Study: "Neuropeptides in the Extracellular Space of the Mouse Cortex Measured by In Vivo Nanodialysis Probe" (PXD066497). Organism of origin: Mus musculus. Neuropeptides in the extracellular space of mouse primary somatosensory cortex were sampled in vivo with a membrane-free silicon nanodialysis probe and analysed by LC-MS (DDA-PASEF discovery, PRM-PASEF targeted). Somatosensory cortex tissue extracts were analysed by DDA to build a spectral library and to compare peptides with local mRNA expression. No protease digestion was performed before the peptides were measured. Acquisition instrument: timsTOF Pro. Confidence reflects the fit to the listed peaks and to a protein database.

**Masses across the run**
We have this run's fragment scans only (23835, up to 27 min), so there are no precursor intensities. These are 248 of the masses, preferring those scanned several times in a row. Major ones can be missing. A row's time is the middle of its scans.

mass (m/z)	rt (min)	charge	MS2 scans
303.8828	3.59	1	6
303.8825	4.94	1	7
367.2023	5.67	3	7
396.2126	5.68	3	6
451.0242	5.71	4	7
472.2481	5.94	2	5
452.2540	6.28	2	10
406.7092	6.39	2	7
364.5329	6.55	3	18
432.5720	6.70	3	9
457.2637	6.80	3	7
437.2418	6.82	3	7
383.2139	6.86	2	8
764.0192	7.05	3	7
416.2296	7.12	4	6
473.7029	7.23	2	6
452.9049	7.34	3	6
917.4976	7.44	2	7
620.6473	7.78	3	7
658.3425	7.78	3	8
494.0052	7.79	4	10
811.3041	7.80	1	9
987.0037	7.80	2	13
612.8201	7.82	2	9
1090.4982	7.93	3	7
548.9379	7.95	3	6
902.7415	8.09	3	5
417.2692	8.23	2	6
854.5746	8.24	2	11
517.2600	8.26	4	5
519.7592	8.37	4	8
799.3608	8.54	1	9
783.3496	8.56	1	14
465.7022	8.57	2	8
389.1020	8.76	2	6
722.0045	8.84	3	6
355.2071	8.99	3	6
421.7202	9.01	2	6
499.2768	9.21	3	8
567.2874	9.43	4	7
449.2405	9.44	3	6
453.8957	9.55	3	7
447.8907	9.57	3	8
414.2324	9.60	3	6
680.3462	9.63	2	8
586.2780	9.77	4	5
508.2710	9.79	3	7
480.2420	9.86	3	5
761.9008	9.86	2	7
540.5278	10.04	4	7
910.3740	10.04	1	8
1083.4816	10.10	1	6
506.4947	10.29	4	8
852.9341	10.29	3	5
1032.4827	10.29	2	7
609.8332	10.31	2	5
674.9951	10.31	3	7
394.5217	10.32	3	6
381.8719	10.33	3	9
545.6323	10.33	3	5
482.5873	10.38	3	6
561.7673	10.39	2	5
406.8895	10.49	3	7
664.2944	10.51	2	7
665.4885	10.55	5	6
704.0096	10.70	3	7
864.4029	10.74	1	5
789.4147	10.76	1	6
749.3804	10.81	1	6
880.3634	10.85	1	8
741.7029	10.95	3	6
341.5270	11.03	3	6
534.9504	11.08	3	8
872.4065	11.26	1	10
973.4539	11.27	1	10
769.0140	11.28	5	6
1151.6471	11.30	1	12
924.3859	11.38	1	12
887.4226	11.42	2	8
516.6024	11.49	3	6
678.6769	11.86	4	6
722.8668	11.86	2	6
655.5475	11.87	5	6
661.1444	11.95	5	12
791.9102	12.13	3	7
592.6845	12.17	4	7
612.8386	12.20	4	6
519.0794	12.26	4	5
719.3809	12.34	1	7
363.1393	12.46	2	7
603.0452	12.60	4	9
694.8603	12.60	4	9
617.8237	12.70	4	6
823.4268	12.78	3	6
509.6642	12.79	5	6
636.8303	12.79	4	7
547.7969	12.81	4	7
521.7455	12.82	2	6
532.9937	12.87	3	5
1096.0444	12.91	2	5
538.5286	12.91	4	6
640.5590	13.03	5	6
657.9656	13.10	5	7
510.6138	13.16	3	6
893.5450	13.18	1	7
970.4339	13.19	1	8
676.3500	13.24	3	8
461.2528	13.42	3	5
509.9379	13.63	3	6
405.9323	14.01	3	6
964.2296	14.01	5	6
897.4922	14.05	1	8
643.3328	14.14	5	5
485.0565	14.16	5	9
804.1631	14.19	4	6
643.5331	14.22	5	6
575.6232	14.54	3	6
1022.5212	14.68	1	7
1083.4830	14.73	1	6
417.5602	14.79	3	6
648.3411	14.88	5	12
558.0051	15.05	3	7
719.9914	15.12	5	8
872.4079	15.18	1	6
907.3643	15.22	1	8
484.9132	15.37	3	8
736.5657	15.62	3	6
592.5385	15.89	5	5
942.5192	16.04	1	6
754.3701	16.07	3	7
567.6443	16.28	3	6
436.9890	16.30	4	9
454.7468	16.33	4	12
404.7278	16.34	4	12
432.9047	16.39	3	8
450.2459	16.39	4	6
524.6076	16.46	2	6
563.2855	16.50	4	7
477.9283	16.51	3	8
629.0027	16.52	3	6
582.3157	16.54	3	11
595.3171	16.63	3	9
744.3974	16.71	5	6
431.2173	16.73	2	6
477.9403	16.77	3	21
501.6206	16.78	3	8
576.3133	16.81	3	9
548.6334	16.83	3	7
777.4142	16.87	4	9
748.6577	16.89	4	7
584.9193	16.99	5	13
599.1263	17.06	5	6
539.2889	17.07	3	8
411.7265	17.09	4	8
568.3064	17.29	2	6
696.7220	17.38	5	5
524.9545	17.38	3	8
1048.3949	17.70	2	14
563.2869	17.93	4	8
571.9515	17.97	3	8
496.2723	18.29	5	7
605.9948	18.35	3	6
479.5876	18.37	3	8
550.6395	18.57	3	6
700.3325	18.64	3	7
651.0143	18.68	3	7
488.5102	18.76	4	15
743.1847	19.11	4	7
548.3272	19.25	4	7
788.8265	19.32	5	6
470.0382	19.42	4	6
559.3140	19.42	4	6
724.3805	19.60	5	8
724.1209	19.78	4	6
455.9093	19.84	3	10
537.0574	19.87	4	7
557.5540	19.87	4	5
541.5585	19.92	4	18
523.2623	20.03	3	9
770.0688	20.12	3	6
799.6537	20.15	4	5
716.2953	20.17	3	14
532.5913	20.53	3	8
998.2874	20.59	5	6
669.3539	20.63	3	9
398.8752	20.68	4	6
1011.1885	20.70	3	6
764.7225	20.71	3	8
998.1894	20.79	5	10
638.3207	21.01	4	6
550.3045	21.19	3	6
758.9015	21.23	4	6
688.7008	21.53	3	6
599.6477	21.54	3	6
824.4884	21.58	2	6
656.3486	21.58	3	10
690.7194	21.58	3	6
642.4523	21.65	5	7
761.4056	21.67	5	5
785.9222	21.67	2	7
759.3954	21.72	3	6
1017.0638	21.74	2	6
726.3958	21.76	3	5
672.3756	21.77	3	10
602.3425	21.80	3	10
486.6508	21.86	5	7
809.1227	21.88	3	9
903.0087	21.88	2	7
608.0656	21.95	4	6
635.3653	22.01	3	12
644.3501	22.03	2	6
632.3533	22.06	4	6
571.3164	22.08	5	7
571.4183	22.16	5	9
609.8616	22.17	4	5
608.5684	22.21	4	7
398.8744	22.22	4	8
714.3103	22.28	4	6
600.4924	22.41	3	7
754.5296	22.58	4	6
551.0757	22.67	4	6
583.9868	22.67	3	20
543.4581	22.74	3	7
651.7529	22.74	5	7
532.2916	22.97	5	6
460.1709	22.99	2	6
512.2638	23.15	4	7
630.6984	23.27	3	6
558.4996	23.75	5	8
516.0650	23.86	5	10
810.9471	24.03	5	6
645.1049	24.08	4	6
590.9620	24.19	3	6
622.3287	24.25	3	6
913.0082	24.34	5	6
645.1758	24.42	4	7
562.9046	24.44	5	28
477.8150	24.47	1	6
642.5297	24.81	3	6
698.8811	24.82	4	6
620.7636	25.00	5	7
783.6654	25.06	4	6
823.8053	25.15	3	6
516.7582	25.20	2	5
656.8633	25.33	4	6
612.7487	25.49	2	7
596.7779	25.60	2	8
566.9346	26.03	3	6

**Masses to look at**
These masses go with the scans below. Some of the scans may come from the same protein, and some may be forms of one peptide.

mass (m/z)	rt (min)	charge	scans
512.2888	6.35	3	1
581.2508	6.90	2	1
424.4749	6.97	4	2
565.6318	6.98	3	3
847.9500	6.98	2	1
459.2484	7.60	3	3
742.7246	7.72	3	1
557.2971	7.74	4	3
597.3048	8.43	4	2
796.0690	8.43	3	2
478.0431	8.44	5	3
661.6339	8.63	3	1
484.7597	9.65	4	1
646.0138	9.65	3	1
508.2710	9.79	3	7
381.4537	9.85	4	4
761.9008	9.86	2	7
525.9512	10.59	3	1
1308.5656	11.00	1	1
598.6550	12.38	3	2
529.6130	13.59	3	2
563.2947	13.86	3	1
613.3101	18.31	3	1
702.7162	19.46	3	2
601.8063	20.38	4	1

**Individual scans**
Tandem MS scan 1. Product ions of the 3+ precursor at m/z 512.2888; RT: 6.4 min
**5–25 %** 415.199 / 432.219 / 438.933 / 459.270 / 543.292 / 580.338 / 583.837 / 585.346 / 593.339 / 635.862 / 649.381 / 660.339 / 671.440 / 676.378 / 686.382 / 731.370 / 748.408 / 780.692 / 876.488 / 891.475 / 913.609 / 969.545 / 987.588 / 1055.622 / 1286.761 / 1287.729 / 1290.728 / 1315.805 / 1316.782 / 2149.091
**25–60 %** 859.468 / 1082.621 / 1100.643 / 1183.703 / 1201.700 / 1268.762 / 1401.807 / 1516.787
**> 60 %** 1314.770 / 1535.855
Likeliest peptide: SRNGKTSKKITISD
Reliability: 99%
Lower-ranked matches: none
Source protein: Peptidyl-prolyl cis-trans isomerase A (Ppia, P17742)
Marked peaks: y6 = 676.378, b4 = 415.199, b5 +K = 543.292, b7 +TS = 731.370, b8 +K = 859.468, b10 +KI = 1100.643, b11 +T = 1201.700, b12 +I = 1314.770, b13 +S = 1401.807, y11-H2O++ = 580.338, b9-H2O = 969.545, b10-H2O = 1082.621, b11-H2O = 1183.703, b12-NH3++ = 649.381

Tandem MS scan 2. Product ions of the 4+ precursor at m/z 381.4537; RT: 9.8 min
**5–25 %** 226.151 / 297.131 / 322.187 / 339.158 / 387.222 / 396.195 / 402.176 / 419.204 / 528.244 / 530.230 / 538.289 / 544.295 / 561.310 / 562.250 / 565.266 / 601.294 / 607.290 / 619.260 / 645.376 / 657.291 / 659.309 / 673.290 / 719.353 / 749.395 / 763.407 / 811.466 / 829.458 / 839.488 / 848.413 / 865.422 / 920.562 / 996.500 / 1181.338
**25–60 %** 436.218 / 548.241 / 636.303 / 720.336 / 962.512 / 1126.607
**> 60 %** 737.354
Likeliest peptide: FADKVPKTAENFR
Reliability: 99%
Lower-ranked matches: none
Source protein: Peptidyl-prolyl cis-trans isomerase A (Ppia, P17742)
Marked peaks: y2 +FR = 322.187, y4 +EN = 565.266, y5 +A = 636.303, y6 +T = 737.354, y8 +PK = 962.512, b5 = 561.310, b10++ = 544.295, y3-NH3 = 419.204, y4-NH3 = 548.241, y6-H2O = 719.353, y6-NH3 = 720.336, y7-NH3 = 848.413

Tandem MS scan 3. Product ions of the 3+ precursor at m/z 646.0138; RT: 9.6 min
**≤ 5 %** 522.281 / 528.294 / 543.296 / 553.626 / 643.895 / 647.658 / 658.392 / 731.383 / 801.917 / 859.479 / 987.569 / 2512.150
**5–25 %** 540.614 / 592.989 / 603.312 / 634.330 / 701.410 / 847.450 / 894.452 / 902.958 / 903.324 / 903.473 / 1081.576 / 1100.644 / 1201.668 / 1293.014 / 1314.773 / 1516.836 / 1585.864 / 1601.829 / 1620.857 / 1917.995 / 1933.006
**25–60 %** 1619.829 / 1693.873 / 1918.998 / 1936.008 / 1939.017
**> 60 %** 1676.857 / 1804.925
Relative to scan 1, the neutral mass is about 401.17 Da heavier. Recurring here: that scan's b5, b7, b8, b10 and b12.
Likeliest peptide: SRNGKTSKKITISDCGQL
Reliability: 99%
Lower-ranked matches: none
Source protein: Peptidyl-prolyl cis-trans isomerase A (Ppia, P17742)
Marked peaks: b5 = 543.296, b7 +TS = 731.383, b8 +K = 859.479, b9 +K = 987.569, b10 +I = 1100.644, b12 +TI = 1314.773, b13++ +S = 701.410, b14 +D = 1516.836, b15 +C = 1619.829, b16 +G = 1676.857, b17 +Q = 1804.925, b17++ = 902.958, b15-H2O = 1601.829, b15-NH3++ = 801.917, b17-NH3++ = 894.452, precursor = 1936.008

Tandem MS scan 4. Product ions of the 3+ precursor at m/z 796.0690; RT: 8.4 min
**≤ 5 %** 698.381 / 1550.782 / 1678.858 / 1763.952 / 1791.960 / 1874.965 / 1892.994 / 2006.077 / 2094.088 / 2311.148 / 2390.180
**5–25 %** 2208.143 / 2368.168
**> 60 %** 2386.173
Likeliest peptide: AMERFGSRNGKTSKKITISDCG
Reliability: 90%
Lower-ranked matches: none
Source protein: Peptidyl-prolyl cis-trans isomerase A (Ppia, P17742)
Marked peaks: b14 = 1550.782, b15 +K = 1678.858, b16 +I = 1791.960, b17 +T = 1892.994, b18 +I = 2006.077, b20 +SD = 2208.143, b21 +C = 2311.148, b17-H2O = 1874.965, a16 = 1763.952, precursor = 2386.173

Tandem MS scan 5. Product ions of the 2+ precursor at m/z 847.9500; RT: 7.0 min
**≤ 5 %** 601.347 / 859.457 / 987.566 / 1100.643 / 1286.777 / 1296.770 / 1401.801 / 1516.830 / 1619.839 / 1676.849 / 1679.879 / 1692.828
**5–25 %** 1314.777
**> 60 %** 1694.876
Against scan 1, the neutral mass is about 160.04 Da heavier. The peaks in common include that scan's b8, b10, b12 and b13.
Likeliest peptide: SRNGKTSKKITISDCG
Reliability: 90%
Lower-ranked matches: none
Source protein: Peptidyl-prolyl cis-trans isomerase A (Ppia, P17742)
Marked peaks: b8 = 859.457, b9 +K = 987.566, b10 +I = 1100.643, b11++ +T = 601.347, b12 +I = 1314.777, b13 +S = 1401.801, b14 +D = 1516.830, b15 +C = 1619.839, b12-H2O = 1296.770, a12 = 1286.777, precursor = 1694.876

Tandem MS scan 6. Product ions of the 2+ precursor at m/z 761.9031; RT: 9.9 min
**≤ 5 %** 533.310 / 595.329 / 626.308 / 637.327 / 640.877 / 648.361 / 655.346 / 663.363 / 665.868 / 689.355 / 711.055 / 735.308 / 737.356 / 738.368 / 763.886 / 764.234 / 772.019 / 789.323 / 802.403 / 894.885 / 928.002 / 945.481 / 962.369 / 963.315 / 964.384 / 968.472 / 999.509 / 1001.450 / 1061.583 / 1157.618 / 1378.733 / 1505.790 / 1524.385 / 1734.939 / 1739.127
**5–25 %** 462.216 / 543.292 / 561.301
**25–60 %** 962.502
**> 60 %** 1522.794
The same neutral mass as scan 2, in a different charge state and at about the same time. Shared peaks include that scan's b5, y6 and y8.
Likeliest peptide: FADKVPKTAENFR
Reliability: 90%
Lower-ranked matches: none
Source protein: Peptidyl-prolyl cis-trans isomerase A (Ppia, P17742)
Marked peaks: y6 = 737.356, y8 +PK = 962.502, b5 = 561.301, y8-NH3 = 945.481, b5-H2O = 543.292, a5 = 533.310, precursor = 1522.794

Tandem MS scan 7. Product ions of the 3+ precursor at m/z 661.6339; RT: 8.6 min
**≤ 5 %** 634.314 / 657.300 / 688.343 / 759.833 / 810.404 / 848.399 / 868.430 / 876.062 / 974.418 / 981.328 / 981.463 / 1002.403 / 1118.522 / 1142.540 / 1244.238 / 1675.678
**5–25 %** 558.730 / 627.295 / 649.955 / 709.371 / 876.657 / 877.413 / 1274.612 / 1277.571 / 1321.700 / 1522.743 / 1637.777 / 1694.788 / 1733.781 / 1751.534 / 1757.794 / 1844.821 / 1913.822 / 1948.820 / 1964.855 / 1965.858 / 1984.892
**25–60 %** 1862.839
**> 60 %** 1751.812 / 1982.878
Likeliest peptide: CQGGDFTRHNGTGGRSIYG
Reliability: 99%
Lower-ranked matches: none
Source protein: Peptidyl-prolyl cis-trans isomerase A (Ppia, P17742)
Marked peaks: y7 = 709.371, y8 +T = 810.404, y10 +NG = 981.463, y11 +H = 1118.522, y12 +R = 1274.612, y13++ +T = 688.343, y14 +F = 1522.743, y15 +D = 1637.777, y16 +G = 1694.788, y17 +G = 1751.812, y18+++ +Q = 627.295, b9 = 1002.403, b10++ +N = 558.730, y6-H2O = 634.314, y17-H2O = 1733.781, y18-NH3 = 1862.839, a9 = 974.418, precursor = 1982.878

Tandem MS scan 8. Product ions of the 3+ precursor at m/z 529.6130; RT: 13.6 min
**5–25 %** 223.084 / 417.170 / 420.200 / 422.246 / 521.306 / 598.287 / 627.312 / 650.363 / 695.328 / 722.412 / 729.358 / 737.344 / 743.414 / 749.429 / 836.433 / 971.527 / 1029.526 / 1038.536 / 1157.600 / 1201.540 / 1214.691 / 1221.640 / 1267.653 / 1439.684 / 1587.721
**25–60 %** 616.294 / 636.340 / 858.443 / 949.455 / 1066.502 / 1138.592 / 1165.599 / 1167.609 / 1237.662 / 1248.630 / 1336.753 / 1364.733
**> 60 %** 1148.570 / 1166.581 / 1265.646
Likeliest peptide: AKTEWLDGKHVVFG
Reliability: 99%
Lower-ranked matches: none
Source protein: Peptidyl-prolyl cis-trans isomerase A (Ppia, P17742)
Marked peaks: y7 = 743.414, y8 +D = 858.443, y9 +L = 971.527, y10 +W = 1157.600, b5 = 616.294, b9 = 1029.526, b10 +H = 1166.581, b11 +V = 1265.646, b12 +V = 1364.733, b5-H2O = 598.287, b10-H2O = 1148.570, b11-NH3 = 1248.630, a10 = 1138.592, a11 = 1237.662, internal-TEW = 417.170, internal-GKHV = 422.246

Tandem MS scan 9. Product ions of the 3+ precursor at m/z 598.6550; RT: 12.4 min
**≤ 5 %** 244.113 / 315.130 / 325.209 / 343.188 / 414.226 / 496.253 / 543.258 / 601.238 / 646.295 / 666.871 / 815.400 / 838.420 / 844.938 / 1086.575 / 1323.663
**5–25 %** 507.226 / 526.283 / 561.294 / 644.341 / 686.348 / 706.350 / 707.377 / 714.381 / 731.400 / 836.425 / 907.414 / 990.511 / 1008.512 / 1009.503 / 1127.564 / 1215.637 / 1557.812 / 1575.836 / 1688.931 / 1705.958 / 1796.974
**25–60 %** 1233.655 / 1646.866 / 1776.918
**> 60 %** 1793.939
Relative to scan 6, this peptide measures about 271.15 Da heavier. Recurring here: that scan's b5. Moved by the same mass: scan 6's y6 to 1008.512 (y9 here), y8 to 1233.655 (y11 here).
Likeliest peptide: FADKVPKTAENFRALS
Reliability: 99%
Lower-ranked matches: none
Source protein: Peptidyl-prolyl cis-trans isomerase A (Ppia, P17742)
Marked peaks: y6 = 707.377, y7 +E = 836.425, y9 +TA = 1008.512, y11 +PK = 1233.655, y12++ +V = 666.871, y15 +ADK = 1646.866, b5 = 561.294, b14 = 1575.836, b15 +L = 1688.931, y9-H2O = 990.511, y9-NH3++ = 496.253, y11-H2O = 1215.637, b14-H2O = 1557.812, internal-AEN = 315.130

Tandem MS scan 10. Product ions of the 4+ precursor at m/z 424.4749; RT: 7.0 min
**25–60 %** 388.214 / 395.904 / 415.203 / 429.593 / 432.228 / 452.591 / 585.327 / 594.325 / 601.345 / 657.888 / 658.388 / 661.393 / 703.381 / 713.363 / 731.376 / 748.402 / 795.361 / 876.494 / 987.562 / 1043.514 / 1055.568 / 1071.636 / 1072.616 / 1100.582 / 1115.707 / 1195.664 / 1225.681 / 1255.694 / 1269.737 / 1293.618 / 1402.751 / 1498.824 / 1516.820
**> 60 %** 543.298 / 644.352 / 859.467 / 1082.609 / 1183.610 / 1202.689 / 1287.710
The same neutral mass as scan 5, at another charge and at about the same time. Recurring here: scan 5's b8, b9, b11++ and b14.
Likeliest peptide: SRNGKTSKKITISDCG
Reliability: 99%
Lower-ranked matches: none
Source protein: Peptidyl-prolyl cis-trans isomerase A (Ppia, P17742)
Marked peaks: b4 = 415.203, b5 +K = 543.298, b6 +T = 644.352, b7 +S = 731.376, b8 +K = 859.467, b9 +K = 987.562, b11++ +IT = 601.345, b12++ +I = 657.888, b14 +SD = 1516.820, b7-H2O = 713.363, b14-H2O = 1498.824, a7 = 703.381, b12++ isotope = 658.388

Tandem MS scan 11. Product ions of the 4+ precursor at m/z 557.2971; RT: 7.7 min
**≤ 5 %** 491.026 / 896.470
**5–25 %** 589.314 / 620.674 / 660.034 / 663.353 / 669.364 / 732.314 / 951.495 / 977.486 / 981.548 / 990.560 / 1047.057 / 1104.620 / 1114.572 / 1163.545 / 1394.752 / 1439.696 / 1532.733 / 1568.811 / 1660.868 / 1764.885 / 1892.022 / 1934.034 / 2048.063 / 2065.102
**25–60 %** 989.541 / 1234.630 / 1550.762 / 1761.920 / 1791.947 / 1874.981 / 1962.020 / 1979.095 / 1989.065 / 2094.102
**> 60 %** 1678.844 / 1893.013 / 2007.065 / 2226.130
Relative to scan 4, the neutral mass is about 160.03 Da lighter. Shared peaks include that scan's b14, b15, b16 and b17.
Likeliest peptide: AMERFGSRNGKTSKKITISD
Reliability: 90%
Lower-ranked matches: none
Source protein: Peptidyl-prolyl cis-trans isomerase A (Ppia, P17742)
Marked peaks: b11 = 1234.630, b14 +TSK = 1550.762, b15 +K = 1678.844, b16 +I = 1791.947, b16++ = 896.470, b17 +T = 1893.013, b18+++ +I = 669.364, b19++ +S = 1047.057, y18-NH3 = 2007.065, b14-H2O = 1532.733, b15-H2O = 1660.868, b17-H2O = 1874.981, b18-NH3 = 1989.065, precursor = 2226.130

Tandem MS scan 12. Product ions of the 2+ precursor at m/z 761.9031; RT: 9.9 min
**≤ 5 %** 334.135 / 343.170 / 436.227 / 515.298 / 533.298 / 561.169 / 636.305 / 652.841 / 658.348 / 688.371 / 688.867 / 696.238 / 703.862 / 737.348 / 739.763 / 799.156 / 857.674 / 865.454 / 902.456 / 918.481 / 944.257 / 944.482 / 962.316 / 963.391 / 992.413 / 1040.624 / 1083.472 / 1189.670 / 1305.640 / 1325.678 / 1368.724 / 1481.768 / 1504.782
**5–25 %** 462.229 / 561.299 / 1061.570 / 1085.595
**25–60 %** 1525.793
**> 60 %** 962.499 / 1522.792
Same precursor as scan 6 and at about the same time. Shared peaks include that scan's b5, y6 and y8.
Likeliest peptide: FADKVPKTAENFR
Reliability: 99%
Lower-ranked matches: none
Source protein: Peptidyl-prolyl cis-trans isomerase A (Ppia, P17742)
Marked peaks: y3 +NFR = 436.227, y5 +AE = 636.305, y6 +T = 737.348, y7 +K = 865.454, y8 +P = 962.499, y9 +V = 1061.570, y10 +K = 1189.670, y11++ +D = 652.841, y12++ +A = 688.371, b3 +FAD = 334.135, b4 +K = 462.229, b5 +V = 561.299, b6 +P = 658.348, y8-H2O = 944.482, precursor = 1522.792

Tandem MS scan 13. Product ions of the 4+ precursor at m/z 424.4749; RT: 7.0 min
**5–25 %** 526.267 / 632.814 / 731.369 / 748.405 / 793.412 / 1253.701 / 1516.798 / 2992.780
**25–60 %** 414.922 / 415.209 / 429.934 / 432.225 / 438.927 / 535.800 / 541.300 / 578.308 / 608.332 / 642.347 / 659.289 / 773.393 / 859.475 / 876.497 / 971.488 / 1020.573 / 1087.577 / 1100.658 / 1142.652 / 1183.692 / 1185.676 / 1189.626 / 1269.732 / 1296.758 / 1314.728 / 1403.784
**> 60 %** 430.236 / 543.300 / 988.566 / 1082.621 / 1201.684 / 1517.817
Same precursor as scan 10 and at about the same time. Recurring here: that scan's b4, b5, b7, b8 and b14.
Likeliest peptide: SRNGKTSKKITISDCG
Reliability: 99%
Lower-ranked matches: none
Source protein: Peptidyl-prolyl cis-trans isomerase A (Ppia, P17742)
Marked peaks: y10++ = 526.267, b4 = 415.209, b5 +K = 543.300, b7 +TS = 731.369, b8 +K = 859.475, b8++ = 430.236, b10 +KI = 1100.658, b11 +T = 1201.684, b12+++ +I = 438.927, b14 +SD = 1516.798, b10-H2O = 1082.621, b11-H2O = 1183.692, b12-H2O = 1296.758

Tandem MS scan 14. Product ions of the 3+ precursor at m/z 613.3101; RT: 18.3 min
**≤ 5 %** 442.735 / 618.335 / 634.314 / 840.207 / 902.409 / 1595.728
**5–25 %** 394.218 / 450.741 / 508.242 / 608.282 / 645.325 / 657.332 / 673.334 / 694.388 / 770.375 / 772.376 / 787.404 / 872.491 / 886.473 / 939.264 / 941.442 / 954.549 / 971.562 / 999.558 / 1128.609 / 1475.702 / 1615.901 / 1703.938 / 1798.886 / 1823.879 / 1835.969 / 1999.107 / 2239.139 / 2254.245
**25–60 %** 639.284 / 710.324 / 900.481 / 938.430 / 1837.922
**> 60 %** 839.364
Likeliest peptide: KVKEGMNIVEAMERFG
Reliability: 90%
Lower-ranked matches: none
Source protein: Peptidyl-prolyl cis-trans isomerase A (Ppia, P17742)
Marked peaks: y4 = 508.242, y5 +M = 639.284, y6 +A = 710.324, y7 +E = 839.364, y8 +V = 938.430, b7 = 787.404, b8 +I = 900.481, b8++ = 450.741, b9 +V = 999.558, b10 +E = 1128.609, b7-NH3 = 770.375, b12-NH3++ = 657.332, a8 = 872.491, a9 = 971.562, precursor = 1837.922

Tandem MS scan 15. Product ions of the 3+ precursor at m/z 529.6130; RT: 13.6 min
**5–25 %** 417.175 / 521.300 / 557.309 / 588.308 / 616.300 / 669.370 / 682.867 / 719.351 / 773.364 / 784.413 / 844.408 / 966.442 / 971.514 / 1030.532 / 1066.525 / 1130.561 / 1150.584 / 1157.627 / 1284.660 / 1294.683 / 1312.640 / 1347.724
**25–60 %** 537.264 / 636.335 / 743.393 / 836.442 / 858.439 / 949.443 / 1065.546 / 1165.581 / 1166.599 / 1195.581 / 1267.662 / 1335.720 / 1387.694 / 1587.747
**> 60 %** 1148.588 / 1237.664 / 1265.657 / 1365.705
Same precursor as scan 8 and at about the same time. Recurring here: scan 8's b5, b10, b11, y8 and y9.
Likeliest peptide: AKTEWLDGKHVVFG
Reliability: 99%
Lower-ranked matches: none
Source protein: Peptidyl-prolyl cis-trans isomerase A (Ppia, P17742)
Marked peaks: y8 = 858.439, y9 +L = 971.514, y10 +W = 1157.627, y12 +TE = 1387.694, b5 = 616.300, b7 +LD = 844.408, b10 +GKH = 1166.599, b11 +V = 1265.657, b12++ +V = 682.867, y6-NH3 = 669.370, b10-H2O = 1148.588, b12-NH3 = 1347.724, a5 = 588.308, a11 = 1237.664, internal-TEW = 417.175

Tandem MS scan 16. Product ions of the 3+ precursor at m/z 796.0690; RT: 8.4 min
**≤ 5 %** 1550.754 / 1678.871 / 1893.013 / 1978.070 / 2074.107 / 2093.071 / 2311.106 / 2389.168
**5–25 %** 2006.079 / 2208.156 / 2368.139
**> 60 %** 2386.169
The same precursor as scan 4 and at about the same time. Shared peaks include scan 4's b15, b17, b18 and b20.
Likeliest peptide: AMERFGSRNGKTSKKITISDCG
Reliability: 60%
Lower-ranked matches: none
Source protein: Peptidyl-prolyl cis-trans isomerase A (Ppia, P17742), if the peptide is right
Marked peaks: b15 = 1678.871, b17 +IT = 1893.013, b18 +I = 2006.079, b20 +SD = 2208.156

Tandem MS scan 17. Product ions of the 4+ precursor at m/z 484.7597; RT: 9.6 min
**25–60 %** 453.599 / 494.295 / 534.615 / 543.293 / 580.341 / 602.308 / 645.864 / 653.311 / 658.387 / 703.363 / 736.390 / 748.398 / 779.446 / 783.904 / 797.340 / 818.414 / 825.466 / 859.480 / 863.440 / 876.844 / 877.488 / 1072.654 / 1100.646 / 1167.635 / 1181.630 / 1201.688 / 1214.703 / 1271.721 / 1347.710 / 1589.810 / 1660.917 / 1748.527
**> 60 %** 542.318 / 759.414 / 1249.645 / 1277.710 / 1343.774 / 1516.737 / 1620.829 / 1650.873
The same neutral mass as scan 3, in a different charge state and at about the same time. Shared peaks include that scan's b5, b8 and b10.
Likeliest peptide: SRNGKTSKKITISDCGQL
Reliability: 90%
Lower-ranked matches: none
Source protein: Peptidyl-prolyl cis-trans isomerase A (Ppia, P17742)
Marked peaks: b5 = 543.293, b8 +TSK = 859.480, b9++ +K = 494.295, b10 +I = 1100.646, b11 +T = 1201.688, b17+++ = 602.308, b10-NH3++ = 542.318, a10 = 1072.654

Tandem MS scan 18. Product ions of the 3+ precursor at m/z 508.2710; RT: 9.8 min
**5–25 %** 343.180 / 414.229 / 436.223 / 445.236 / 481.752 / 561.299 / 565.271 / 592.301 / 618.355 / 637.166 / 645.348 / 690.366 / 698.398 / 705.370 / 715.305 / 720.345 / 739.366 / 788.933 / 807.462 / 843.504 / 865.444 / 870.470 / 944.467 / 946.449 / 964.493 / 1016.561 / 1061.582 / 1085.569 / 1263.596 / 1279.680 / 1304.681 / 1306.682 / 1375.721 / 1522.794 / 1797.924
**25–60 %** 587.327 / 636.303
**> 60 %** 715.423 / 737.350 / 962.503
The same neutral mass as scan 6, at another charge and at about the same time. The peaks in common include scan 6's b5, y6 and y8.
Likeliest peptide: FADKVPKTAENFR
Reliability: 99%
Lower-ranked matches: none
Source protein: Peptidyl-prolyl cis-trans isomerase A (Ppia, P17742)
Marked peaks: y3 +NFR = 436.223, y4 +E = 565.271, y5 +A = 636.303, y6 +T = 737.350, y7 +K = 865.444, y8 +P = 962.503, y8++ = 481.752, y11 +DKV = 1304.681, y12 +A = 1375.721, b5 = 561.299, b8-NH3 = 870.470, b11-H2O++ = 592.301, precursor = 1522.794, internal-ADKV = 414.229

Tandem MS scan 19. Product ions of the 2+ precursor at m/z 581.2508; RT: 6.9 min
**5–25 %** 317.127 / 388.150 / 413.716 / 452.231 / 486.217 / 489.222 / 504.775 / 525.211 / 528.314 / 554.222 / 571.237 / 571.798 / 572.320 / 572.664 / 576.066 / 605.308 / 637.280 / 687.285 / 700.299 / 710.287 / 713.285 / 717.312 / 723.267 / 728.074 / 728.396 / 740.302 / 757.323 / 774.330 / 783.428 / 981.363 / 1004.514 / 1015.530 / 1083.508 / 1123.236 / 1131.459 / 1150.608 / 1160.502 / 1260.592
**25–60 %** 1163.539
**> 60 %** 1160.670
Likeliest peptide: MANAGPNTNGSQ
Reliability: 90%
Lower-ranked matches: none
Source protein: Peptidyl-prolyl cis-trans isomerase A (Ppia, P17742) (or a close relative)
Marked peaks: y7 = 717.312, y8 +G = 774.330, b3 +MAN = 317.127, b8 = 757.323, y4-NH3 = 388.150, y7-NH3 = 700.299, b6-NH3 = 525.211, b8-NH3 = 740.302

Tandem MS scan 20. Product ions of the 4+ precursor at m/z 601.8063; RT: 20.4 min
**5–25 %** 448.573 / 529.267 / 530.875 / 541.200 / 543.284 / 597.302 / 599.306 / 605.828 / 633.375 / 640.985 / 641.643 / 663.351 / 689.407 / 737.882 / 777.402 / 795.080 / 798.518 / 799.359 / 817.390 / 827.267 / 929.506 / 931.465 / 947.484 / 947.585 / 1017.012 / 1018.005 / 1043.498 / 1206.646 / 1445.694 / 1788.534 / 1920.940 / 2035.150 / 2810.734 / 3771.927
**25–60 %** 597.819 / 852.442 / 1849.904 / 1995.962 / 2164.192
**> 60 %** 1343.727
Likeliest peptide: QINQAFDLMHSGDSIRTVLKM
Reliability: 90%
Lower-ranked matches: none
Source protein: Alcohol dehydrogenase class-3 (Adh5, P28474)
Marked peaks: y8 = 947.585, y11 +SGD = 1206.646, y12 +H = 1343.727, y12+++ = 448.573, y13++ +M = 737.882, y16 +FDL = 1849.904, y17 +A = 1920.940, y17+++ = 640.985, b7 = 817.390, y12-H2O++ = 663.351, b7-H2O = 799.359, b9-H2O = 1043.498, b18-H2O = 1995.962, precursor-H2O++++ = 597.302

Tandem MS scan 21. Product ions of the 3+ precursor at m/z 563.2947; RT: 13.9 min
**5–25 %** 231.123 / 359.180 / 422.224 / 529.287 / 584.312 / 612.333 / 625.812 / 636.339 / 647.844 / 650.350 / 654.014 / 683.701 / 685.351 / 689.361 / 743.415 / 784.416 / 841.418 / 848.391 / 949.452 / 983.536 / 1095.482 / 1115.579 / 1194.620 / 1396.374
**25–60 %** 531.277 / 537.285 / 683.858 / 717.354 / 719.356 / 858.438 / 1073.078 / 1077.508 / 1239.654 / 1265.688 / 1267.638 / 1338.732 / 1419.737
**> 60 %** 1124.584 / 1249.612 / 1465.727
Against scan 8, this peptide measures about 101.05 Da heavier. Recurring here: that scan's y7 and y8. Shifted by that mass: scan 8's b5 to 717.354 (b6 here), b10 to 1267.638 (b11 here).
Likeliest peptide: TAKTEWLDGKHVVFG
Reliability: 90%
Lower-ranked matches: none
Source protein: Peptidyl-prolyl cis-trans isomerase A (Ppia, P17742)
Marked peaks: y7 = 743.415, y8 +D = 858.438, b5 = 531.277, b6 +W = 717.354, b6++ = 359.180, b11 = 1267.638, b12++ +V = 683.858, y8-NH3 = 841.418, y12-H2O++ = 685.351, b11-H2O = 1249.612, b11-NH3++ = 625.812, a6 = 689.361

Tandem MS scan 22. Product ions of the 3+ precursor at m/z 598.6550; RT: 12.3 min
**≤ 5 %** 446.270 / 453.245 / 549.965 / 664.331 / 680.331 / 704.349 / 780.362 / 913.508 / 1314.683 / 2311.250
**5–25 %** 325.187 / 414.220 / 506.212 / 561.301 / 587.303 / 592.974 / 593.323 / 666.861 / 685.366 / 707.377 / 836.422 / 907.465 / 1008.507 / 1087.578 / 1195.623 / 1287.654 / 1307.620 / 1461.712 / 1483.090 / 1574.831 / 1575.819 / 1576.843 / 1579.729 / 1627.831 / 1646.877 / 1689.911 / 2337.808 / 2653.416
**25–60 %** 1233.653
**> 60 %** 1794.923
Same precursor as scan 9 and at about the same time. Shared peaks include scan 9's b5, b14, y6, y7, y9, y11, y12++ and y15.
Likeliest peptide: FADKVPKTAENFRALS
Reliability: 99%
Lower-ranked matches: none
Source protein: Peptidyl-prolyl cis-trans isomerase A (Ppia, P17742)
Marked peaks: y4 = 446.270, y6 +NF = 707.377, y7 +E = 836.422, y8 +A = 907.465, y9 +T = 1008.507, y11 +PK = 1233.653, y12++ +V = 666.861, y15 +ADK = 1646.877, b5 = 561.301, b10 = 1087.578, b14 = 1575.819, precursor-NH3+++ = 592.974

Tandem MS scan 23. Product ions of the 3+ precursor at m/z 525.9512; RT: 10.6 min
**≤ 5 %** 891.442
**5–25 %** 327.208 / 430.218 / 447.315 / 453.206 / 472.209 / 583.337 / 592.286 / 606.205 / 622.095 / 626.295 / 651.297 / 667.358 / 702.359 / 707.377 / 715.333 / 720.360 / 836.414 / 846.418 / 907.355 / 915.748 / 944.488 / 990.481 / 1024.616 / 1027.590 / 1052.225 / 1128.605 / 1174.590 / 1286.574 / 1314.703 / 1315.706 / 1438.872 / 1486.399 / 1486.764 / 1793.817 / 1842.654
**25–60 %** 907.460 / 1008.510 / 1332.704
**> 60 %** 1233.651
Relative to scan 9, this peptide measures about 218.11 Da lighter. Shared peaks include that scan's y6, y7, y9 and y11.
Likeliest peptide: DKVPKTAENFRALS
Reliability: 90%
Lower-ranked matches: none
Source protein: Peptidyl-prolyl cis-trans isomerase A (Ppia, P17742)
Marked peaks: y6 = 707.377, y7 +E = 836.414, y8 +A = 907.460, y9 +T = 1008.510, y11 +PK = 1233.651, y12 +V = 1332.704, y9-H2O = 990.481, y12-H2O = 1314.703, y12-NH3 = 1315.706

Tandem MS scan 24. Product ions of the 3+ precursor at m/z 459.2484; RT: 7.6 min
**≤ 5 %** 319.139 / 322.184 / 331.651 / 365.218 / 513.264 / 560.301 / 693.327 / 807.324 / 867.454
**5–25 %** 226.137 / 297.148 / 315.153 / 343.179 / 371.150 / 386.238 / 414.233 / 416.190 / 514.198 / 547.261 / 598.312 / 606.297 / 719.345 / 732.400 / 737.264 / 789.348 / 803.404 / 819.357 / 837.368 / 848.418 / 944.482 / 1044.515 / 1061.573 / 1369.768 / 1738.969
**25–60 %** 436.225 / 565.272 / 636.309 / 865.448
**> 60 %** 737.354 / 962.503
Against scan 2, this peptide measures about 147.06 Da lighter. Shared peaks include scan 2's y2, y4, y5, y6 and y8.
Likeliest peptide: ADKVPKTAENFR
Reliability: 99%
Lower-ranked matches: none
Source protein: Peptidyl-prolyl cis-trans isomerase A (Ppia, P17742)
Marked peaks: y2 +FR = 322.184, y3 +N = 436.225, y4 +E = 565.272, y5 +A = 636.309, y6 +T = 737.354, y7 +K = 865.448, y8 +P = 962.503, y9 +V = 1061.573, b4 = 414.233, y4-H2O = 547.261, y6-H2O = 719.345, y7-NH3 = 848.418, y8-H2O = 944.482, a4 = 386.238

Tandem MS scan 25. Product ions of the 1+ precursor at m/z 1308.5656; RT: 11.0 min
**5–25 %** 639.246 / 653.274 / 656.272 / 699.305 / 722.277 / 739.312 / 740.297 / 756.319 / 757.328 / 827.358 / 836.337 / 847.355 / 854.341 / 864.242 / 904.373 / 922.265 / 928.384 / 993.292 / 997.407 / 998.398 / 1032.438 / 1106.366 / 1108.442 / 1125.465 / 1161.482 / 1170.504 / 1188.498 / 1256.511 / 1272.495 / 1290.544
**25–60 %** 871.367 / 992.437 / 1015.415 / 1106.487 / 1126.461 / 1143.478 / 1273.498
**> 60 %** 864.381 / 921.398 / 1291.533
Relative to scan 19, this peptide measures about 147.07 Da heavier. Recurring here: scan 19's b8. Moved by the same mass: scan 19's y7 to 864.381 (y8 here), y8 to 921.398 (y9 here).
Likeliest peptide: MANAGPNTNGSQF
Reliability: 99%
Lower-ranked matches: none
Source protein: Peptidyl-prolyl cis-trans isomerase A (Ppia, P17742) (or a close relative)
Marked peaks: y6 = 653.274, y8 +PN = 864.381, y9 +G = 921.398, y10 +A = 992.437, y11 +N = 1106.487, b7 = 656.272, b8 +T = 757.328, b9 +N = 871.367, b10 +G = 928.384, b11 +S = 1015.415, b12 +Q = 1143.478, y8-NH3 = 847.355, y9-NH3 = 904.373, b7-NH3 = 639.246, b8-H2O = 739.312, b8-NH3 = 740.297, b9-NH3 = 854.341, b11-H2O = 997.407, b11-NH3 = 998.398, b12-H2O = 1125.465, b12-NH3 = 1126.461, precursor-H2O = 1290.544, precursor-NH3 = 1291.533

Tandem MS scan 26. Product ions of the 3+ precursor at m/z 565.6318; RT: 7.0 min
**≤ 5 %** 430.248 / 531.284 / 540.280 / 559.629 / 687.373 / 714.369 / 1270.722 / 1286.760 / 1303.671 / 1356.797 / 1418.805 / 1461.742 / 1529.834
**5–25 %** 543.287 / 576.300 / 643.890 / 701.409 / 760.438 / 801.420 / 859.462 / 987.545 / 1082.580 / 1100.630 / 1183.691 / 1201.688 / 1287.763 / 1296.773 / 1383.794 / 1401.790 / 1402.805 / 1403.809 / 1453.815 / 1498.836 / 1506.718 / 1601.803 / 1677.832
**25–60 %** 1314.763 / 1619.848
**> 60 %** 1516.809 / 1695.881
Same neutral mass as scan 10, at another charge and at about the same time. Shared peaks include that scan's b5, b8, b9 and b14.
Likeliest peptide: SRNGKTSKKITISDCG
Reliability: 90%
Lower-ranked matches: none
Source protein: Peptidyl-prolyl cis-trans isomerase A (Ppia, P17742)
Marked peaks: b5 = 543.287, b8 +TSK = 859.462, b8++ = 430.248, b9 +K = 987.545, b10 +I = 1100.630, b11 +T = 1201.688, b12 +I = 1314.763, b13 +S = 1401.790, b13++ = 701.409, b14 +D = 1516.809, b15 +C = 1619.848, b11-H2O = 1183.691, b12-H2O = 1296.773, b13-H2O = 1383.794, b14-H2O = 1498.836, b15-H2O = 1601.803, b15-H2O++ = 801.420, precursor-H2O+++ = 559.629, b13 isotope = 1402.805, b13 2nd isotope = 1403.809

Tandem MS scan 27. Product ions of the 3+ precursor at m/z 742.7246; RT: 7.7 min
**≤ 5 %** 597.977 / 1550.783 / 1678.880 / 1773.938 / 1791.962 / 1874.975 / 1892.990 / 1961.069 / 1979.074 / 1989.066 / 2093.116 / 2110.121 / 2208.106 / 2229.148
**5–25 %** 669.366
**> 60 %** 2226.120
The same neutral mass as scan 11, at another charge and at about the same time. The peaks in common include that scan's b14, b15 and b16.
Likeliest peptide: AMERFGSRNGKTSKKITISD
Reliability: 90%
Lower-ranked matches: none
Source protein: Peptidyl-prolyl cis-trans isomerase A (Ppia, P17742)
Marked peaks: b14 = 1550.783, b15 +K = 1678.880, b16 +I = 1791.962, b19 +TIS = 2093.116, b16-H2O = 1773.938, b18-NH3 = 1989.066

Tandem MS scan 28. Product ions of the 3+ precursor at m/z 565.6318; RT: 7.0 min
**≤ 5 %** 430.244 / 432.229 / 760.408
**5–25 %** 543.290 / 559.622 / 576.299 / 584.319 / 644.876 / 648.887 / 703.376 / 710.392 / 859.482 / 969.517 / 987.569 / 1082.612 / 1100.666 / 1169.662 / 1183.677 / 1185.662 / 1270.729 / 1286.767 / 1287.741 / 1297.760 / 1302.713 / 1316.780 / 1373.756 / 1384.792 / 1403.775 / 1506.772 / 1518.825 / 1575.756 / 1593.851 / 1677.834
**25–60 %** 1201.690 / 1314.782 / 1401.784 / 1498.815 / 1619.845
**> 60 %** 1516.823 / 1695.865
Same precursor as scan 26 and at about the same time. Shared peaks include scan 26's b5, b8, b8++, b11, b12, b14 and b15.
Likeliest peptide: SRNGKTSKKITISDCG
Reliability: 99%
Lower-ranked matches: none
Source protein: Peptidyl-prolyl cis-trans isomerase A (Ppia, P17742)
Marked peaks: b5 = 543.290, b8 +TSK = 859.482, b8++ = 430.244, b9 +K = 987.569, b10 +I = 1100.666, b11 +T = 1201.690, b12 +I = 1314.782, b14 +SD = 1516.823, b15 +C = 1619.845, b11-H2O = 1183.677, b12-NH3 = 1297.760, b12-H2O++ = 648.887, b13-NH3 = 1384.792, b14-H2O = 1498.815, precursor-H2O+++ = 559.622

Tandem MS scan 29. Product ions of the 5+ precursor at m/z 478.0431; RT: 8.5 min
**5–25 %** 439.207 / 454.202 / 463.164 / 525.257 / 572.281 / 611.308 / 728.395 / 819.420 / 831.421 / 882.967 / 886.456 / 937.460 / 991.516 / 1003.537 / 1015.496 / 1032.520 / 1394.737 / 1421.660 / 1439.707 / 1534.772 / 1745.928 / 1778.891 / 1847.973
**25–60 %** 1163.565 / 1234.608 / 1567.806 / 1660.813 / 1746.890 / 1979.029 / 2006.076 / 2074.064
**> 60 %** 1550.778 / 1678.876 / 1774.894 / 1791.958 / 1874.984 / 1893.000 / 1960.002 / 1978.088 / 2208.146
Same neutral mass as scan 4, in a different charge state and at about the same time. Shared peaks include that scan's b14, b15, b16, b17, b18 and b20.
Likeliest peptide: AMERFGSRNGKTSKKITISDCG
Reliability: 90%
Lower-ranked matches: none
Source protein: Peptidyl-prolyl cis-trans isomerase A (Ppia, P17742)
Marked peaks: b11 = 1234.608, b14 +TSK = 1550.778, b15 +K = 1678.876, b16 +I = 1791.958, b17 +T = 1893.000, b18 +I = 2006.076, b18++ = 1003.537, b20 +SD = 2208.146, b15-NH3++ = 831.421, b17-H2O = 1874.984, a18 = 1978.088

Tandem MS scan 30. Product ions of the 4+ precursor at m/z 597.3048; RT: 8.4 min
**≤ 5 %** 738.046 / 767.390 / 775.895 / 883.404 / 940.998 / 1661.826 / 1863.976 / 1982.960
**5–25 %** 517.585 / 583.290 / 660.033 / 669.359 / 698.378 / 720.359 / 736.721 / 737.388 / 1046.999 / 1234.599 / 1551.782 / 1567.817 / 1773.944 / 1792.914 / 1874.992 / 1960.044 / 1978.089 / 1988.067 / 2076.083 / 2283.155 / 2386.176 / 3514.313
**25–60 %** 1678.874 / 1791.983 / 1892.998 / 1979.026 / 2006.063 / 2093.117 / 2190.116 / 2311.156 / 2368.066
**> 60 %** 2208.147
Same neutral mass as scan 4, at another charge and at about the same time. The peaks in common include scan 4's b15, b17, b20 and b21.
Likeliest peptide: AMERFGSRNGKTSKKITISDCG
Reliability: 90%
Lower-ranked matches: none
Source protein: Peptidyl-prolyl cis-trans isomerase A (Ppia, P17742)
Marked peaks: y13++ = 669.359, b11 = 1234.599, b14++ +TSK = 775.895, b15 +K = 1678.874, b17 +IT = 1892.998, b19 +IS = 2093.117, b19+++ = 698.378, b20 +D = 2208.147, b20+++ = 736.721, b21 +C = 2311.156, b14-NH3++ = 767.390, b16-H2O = 1773.944, b17-H2O = 1874.992, b18-H2O = 1988.067, b19-NH3 = 2076.083, b20-H2O = 2190.116, a21 = 2283.155, precursor = 2386.176

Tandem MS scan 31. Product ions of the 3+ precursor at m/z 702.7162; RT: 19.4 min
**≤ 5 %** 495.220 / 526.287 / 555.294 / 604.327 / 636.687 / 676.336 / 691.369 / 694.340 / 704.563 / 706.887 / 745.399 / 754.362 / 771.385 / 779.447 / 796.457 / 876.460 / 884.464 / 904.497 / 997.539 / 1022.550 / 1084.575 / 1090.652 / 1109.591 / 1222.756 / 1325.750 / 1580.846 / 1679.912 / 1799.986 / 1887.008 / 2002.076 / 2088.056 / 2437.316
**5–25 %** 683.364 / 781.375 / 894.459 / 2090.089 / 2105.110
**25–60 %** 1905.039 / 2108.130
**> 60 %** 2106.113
Likeliest peptide: SNPKVMNLISKLSAKFGGQS
Reliability: 99%
Lower-ranked matches: none
Source protein: Hsc70-interacting protein (St13, Q99L47)
Marked peaks: y5 = 495.220, y7 +AK = 694.340, y8 +S = 781.375, y9 +L = 894.459, y10 +K = 1022.550, y11 +S = 1109.591, y11++ = 555.294, y15 = 1580.846, y16 +V = 1679.912, y17++ +K = 904.497, y18 +P = 1905.039, b5 = 526.287, b7 +MN = 771.385, b8 +L = 884.464, b9 +I = 997.539, b10 +S = 1084.575, b12 +KL = 1325.750, b13++ +S = 706.887, y7-H2O = 676.336, y9-H2O = 876.460, y18-H2O = 1887.008, y19-NH3 = 2002.076, b7-NH3 = 754.362, precursor = 2106.113

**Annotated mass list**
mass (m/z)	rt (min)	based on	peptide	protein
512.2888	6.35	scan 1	SRNGKTSKKITISD	Ppia
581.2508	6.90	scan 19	MANAGPNTNGSQ	Ppia (or a close relative)
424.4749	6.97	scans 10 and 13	SRNGKTSKKITISDCG	Ppia
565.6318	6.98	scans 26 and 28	SRNGKTSKKITISDCG	Ppia
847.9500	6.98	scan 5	SRNGKTSKKITISDCG	Ppia
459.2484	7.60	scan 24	ADKVPKTAENFR	Ppia
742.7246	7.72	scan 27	AMERFGSRNGKTSKKITISD	Ppia
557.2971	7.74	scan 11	AMERFGSRNGKTSKKITISD	Ppia
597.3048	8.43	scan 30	AMERFGSRNGKTSKKITISDCG	Ppia
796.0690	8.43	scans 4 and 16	AMERFGSRNGKTSKKITISDCG	Ppia
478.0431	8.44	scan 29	AMERFGSRNGKTSKKITISDCG	Ppia
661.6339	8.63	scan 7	CQGGDFTRHNGTGGRSIYG	Ppia
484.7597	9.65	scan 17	SRNGKTSKKITISDCGQL	Ppia
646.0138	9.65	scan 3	SRNGKTSKKITISDCGQL	Ppia
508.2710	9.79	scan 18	FADKVPKTAENFR	Ppia
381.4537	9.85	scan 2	FADKVPKTAENFR	Ppia
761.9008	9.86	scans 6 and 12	FADKVPKTAENFR	Ppia
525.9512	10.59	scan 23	DKVPKTAENFRALS	Ppia
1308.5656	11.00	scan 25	MANAGPNTNGSQF	Ppia (or a close relative)
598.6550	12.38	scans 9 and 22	FADKVPKTAENFRALS	Ppia
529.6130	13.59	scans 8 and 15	AKTEWLDGKHVVFG	Ppia
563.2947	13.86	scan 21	TAKTEWLDGKHVVFG	Ppia
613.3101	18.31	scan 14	KVKEGMNIVEAMERFG	Ppia
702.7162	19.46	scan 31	SNPKVMNLISKLSAKFGGQS	St13
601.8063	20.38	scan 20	QINQAFDLMHSGDSIRTVLKM	Adh5

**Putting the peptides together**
- Scans 1, 2, 3, 4, 5, 6, 7, 8, 9, 10, 11, 12, 13, 14, 15, 17, 18, 19, 21, 22, 23, 24, 25, 26, 27, 28, 29 and 30: 15 peptides of Peptidyl-prolyl cis-trans isomerase A (Ppia, P17742). These scans cover residues 25-40, 62-80, 100-112 and 116-164 of its 164 residues. 2 of the peptides could also come from a close relative. Scan 16 may belong here too.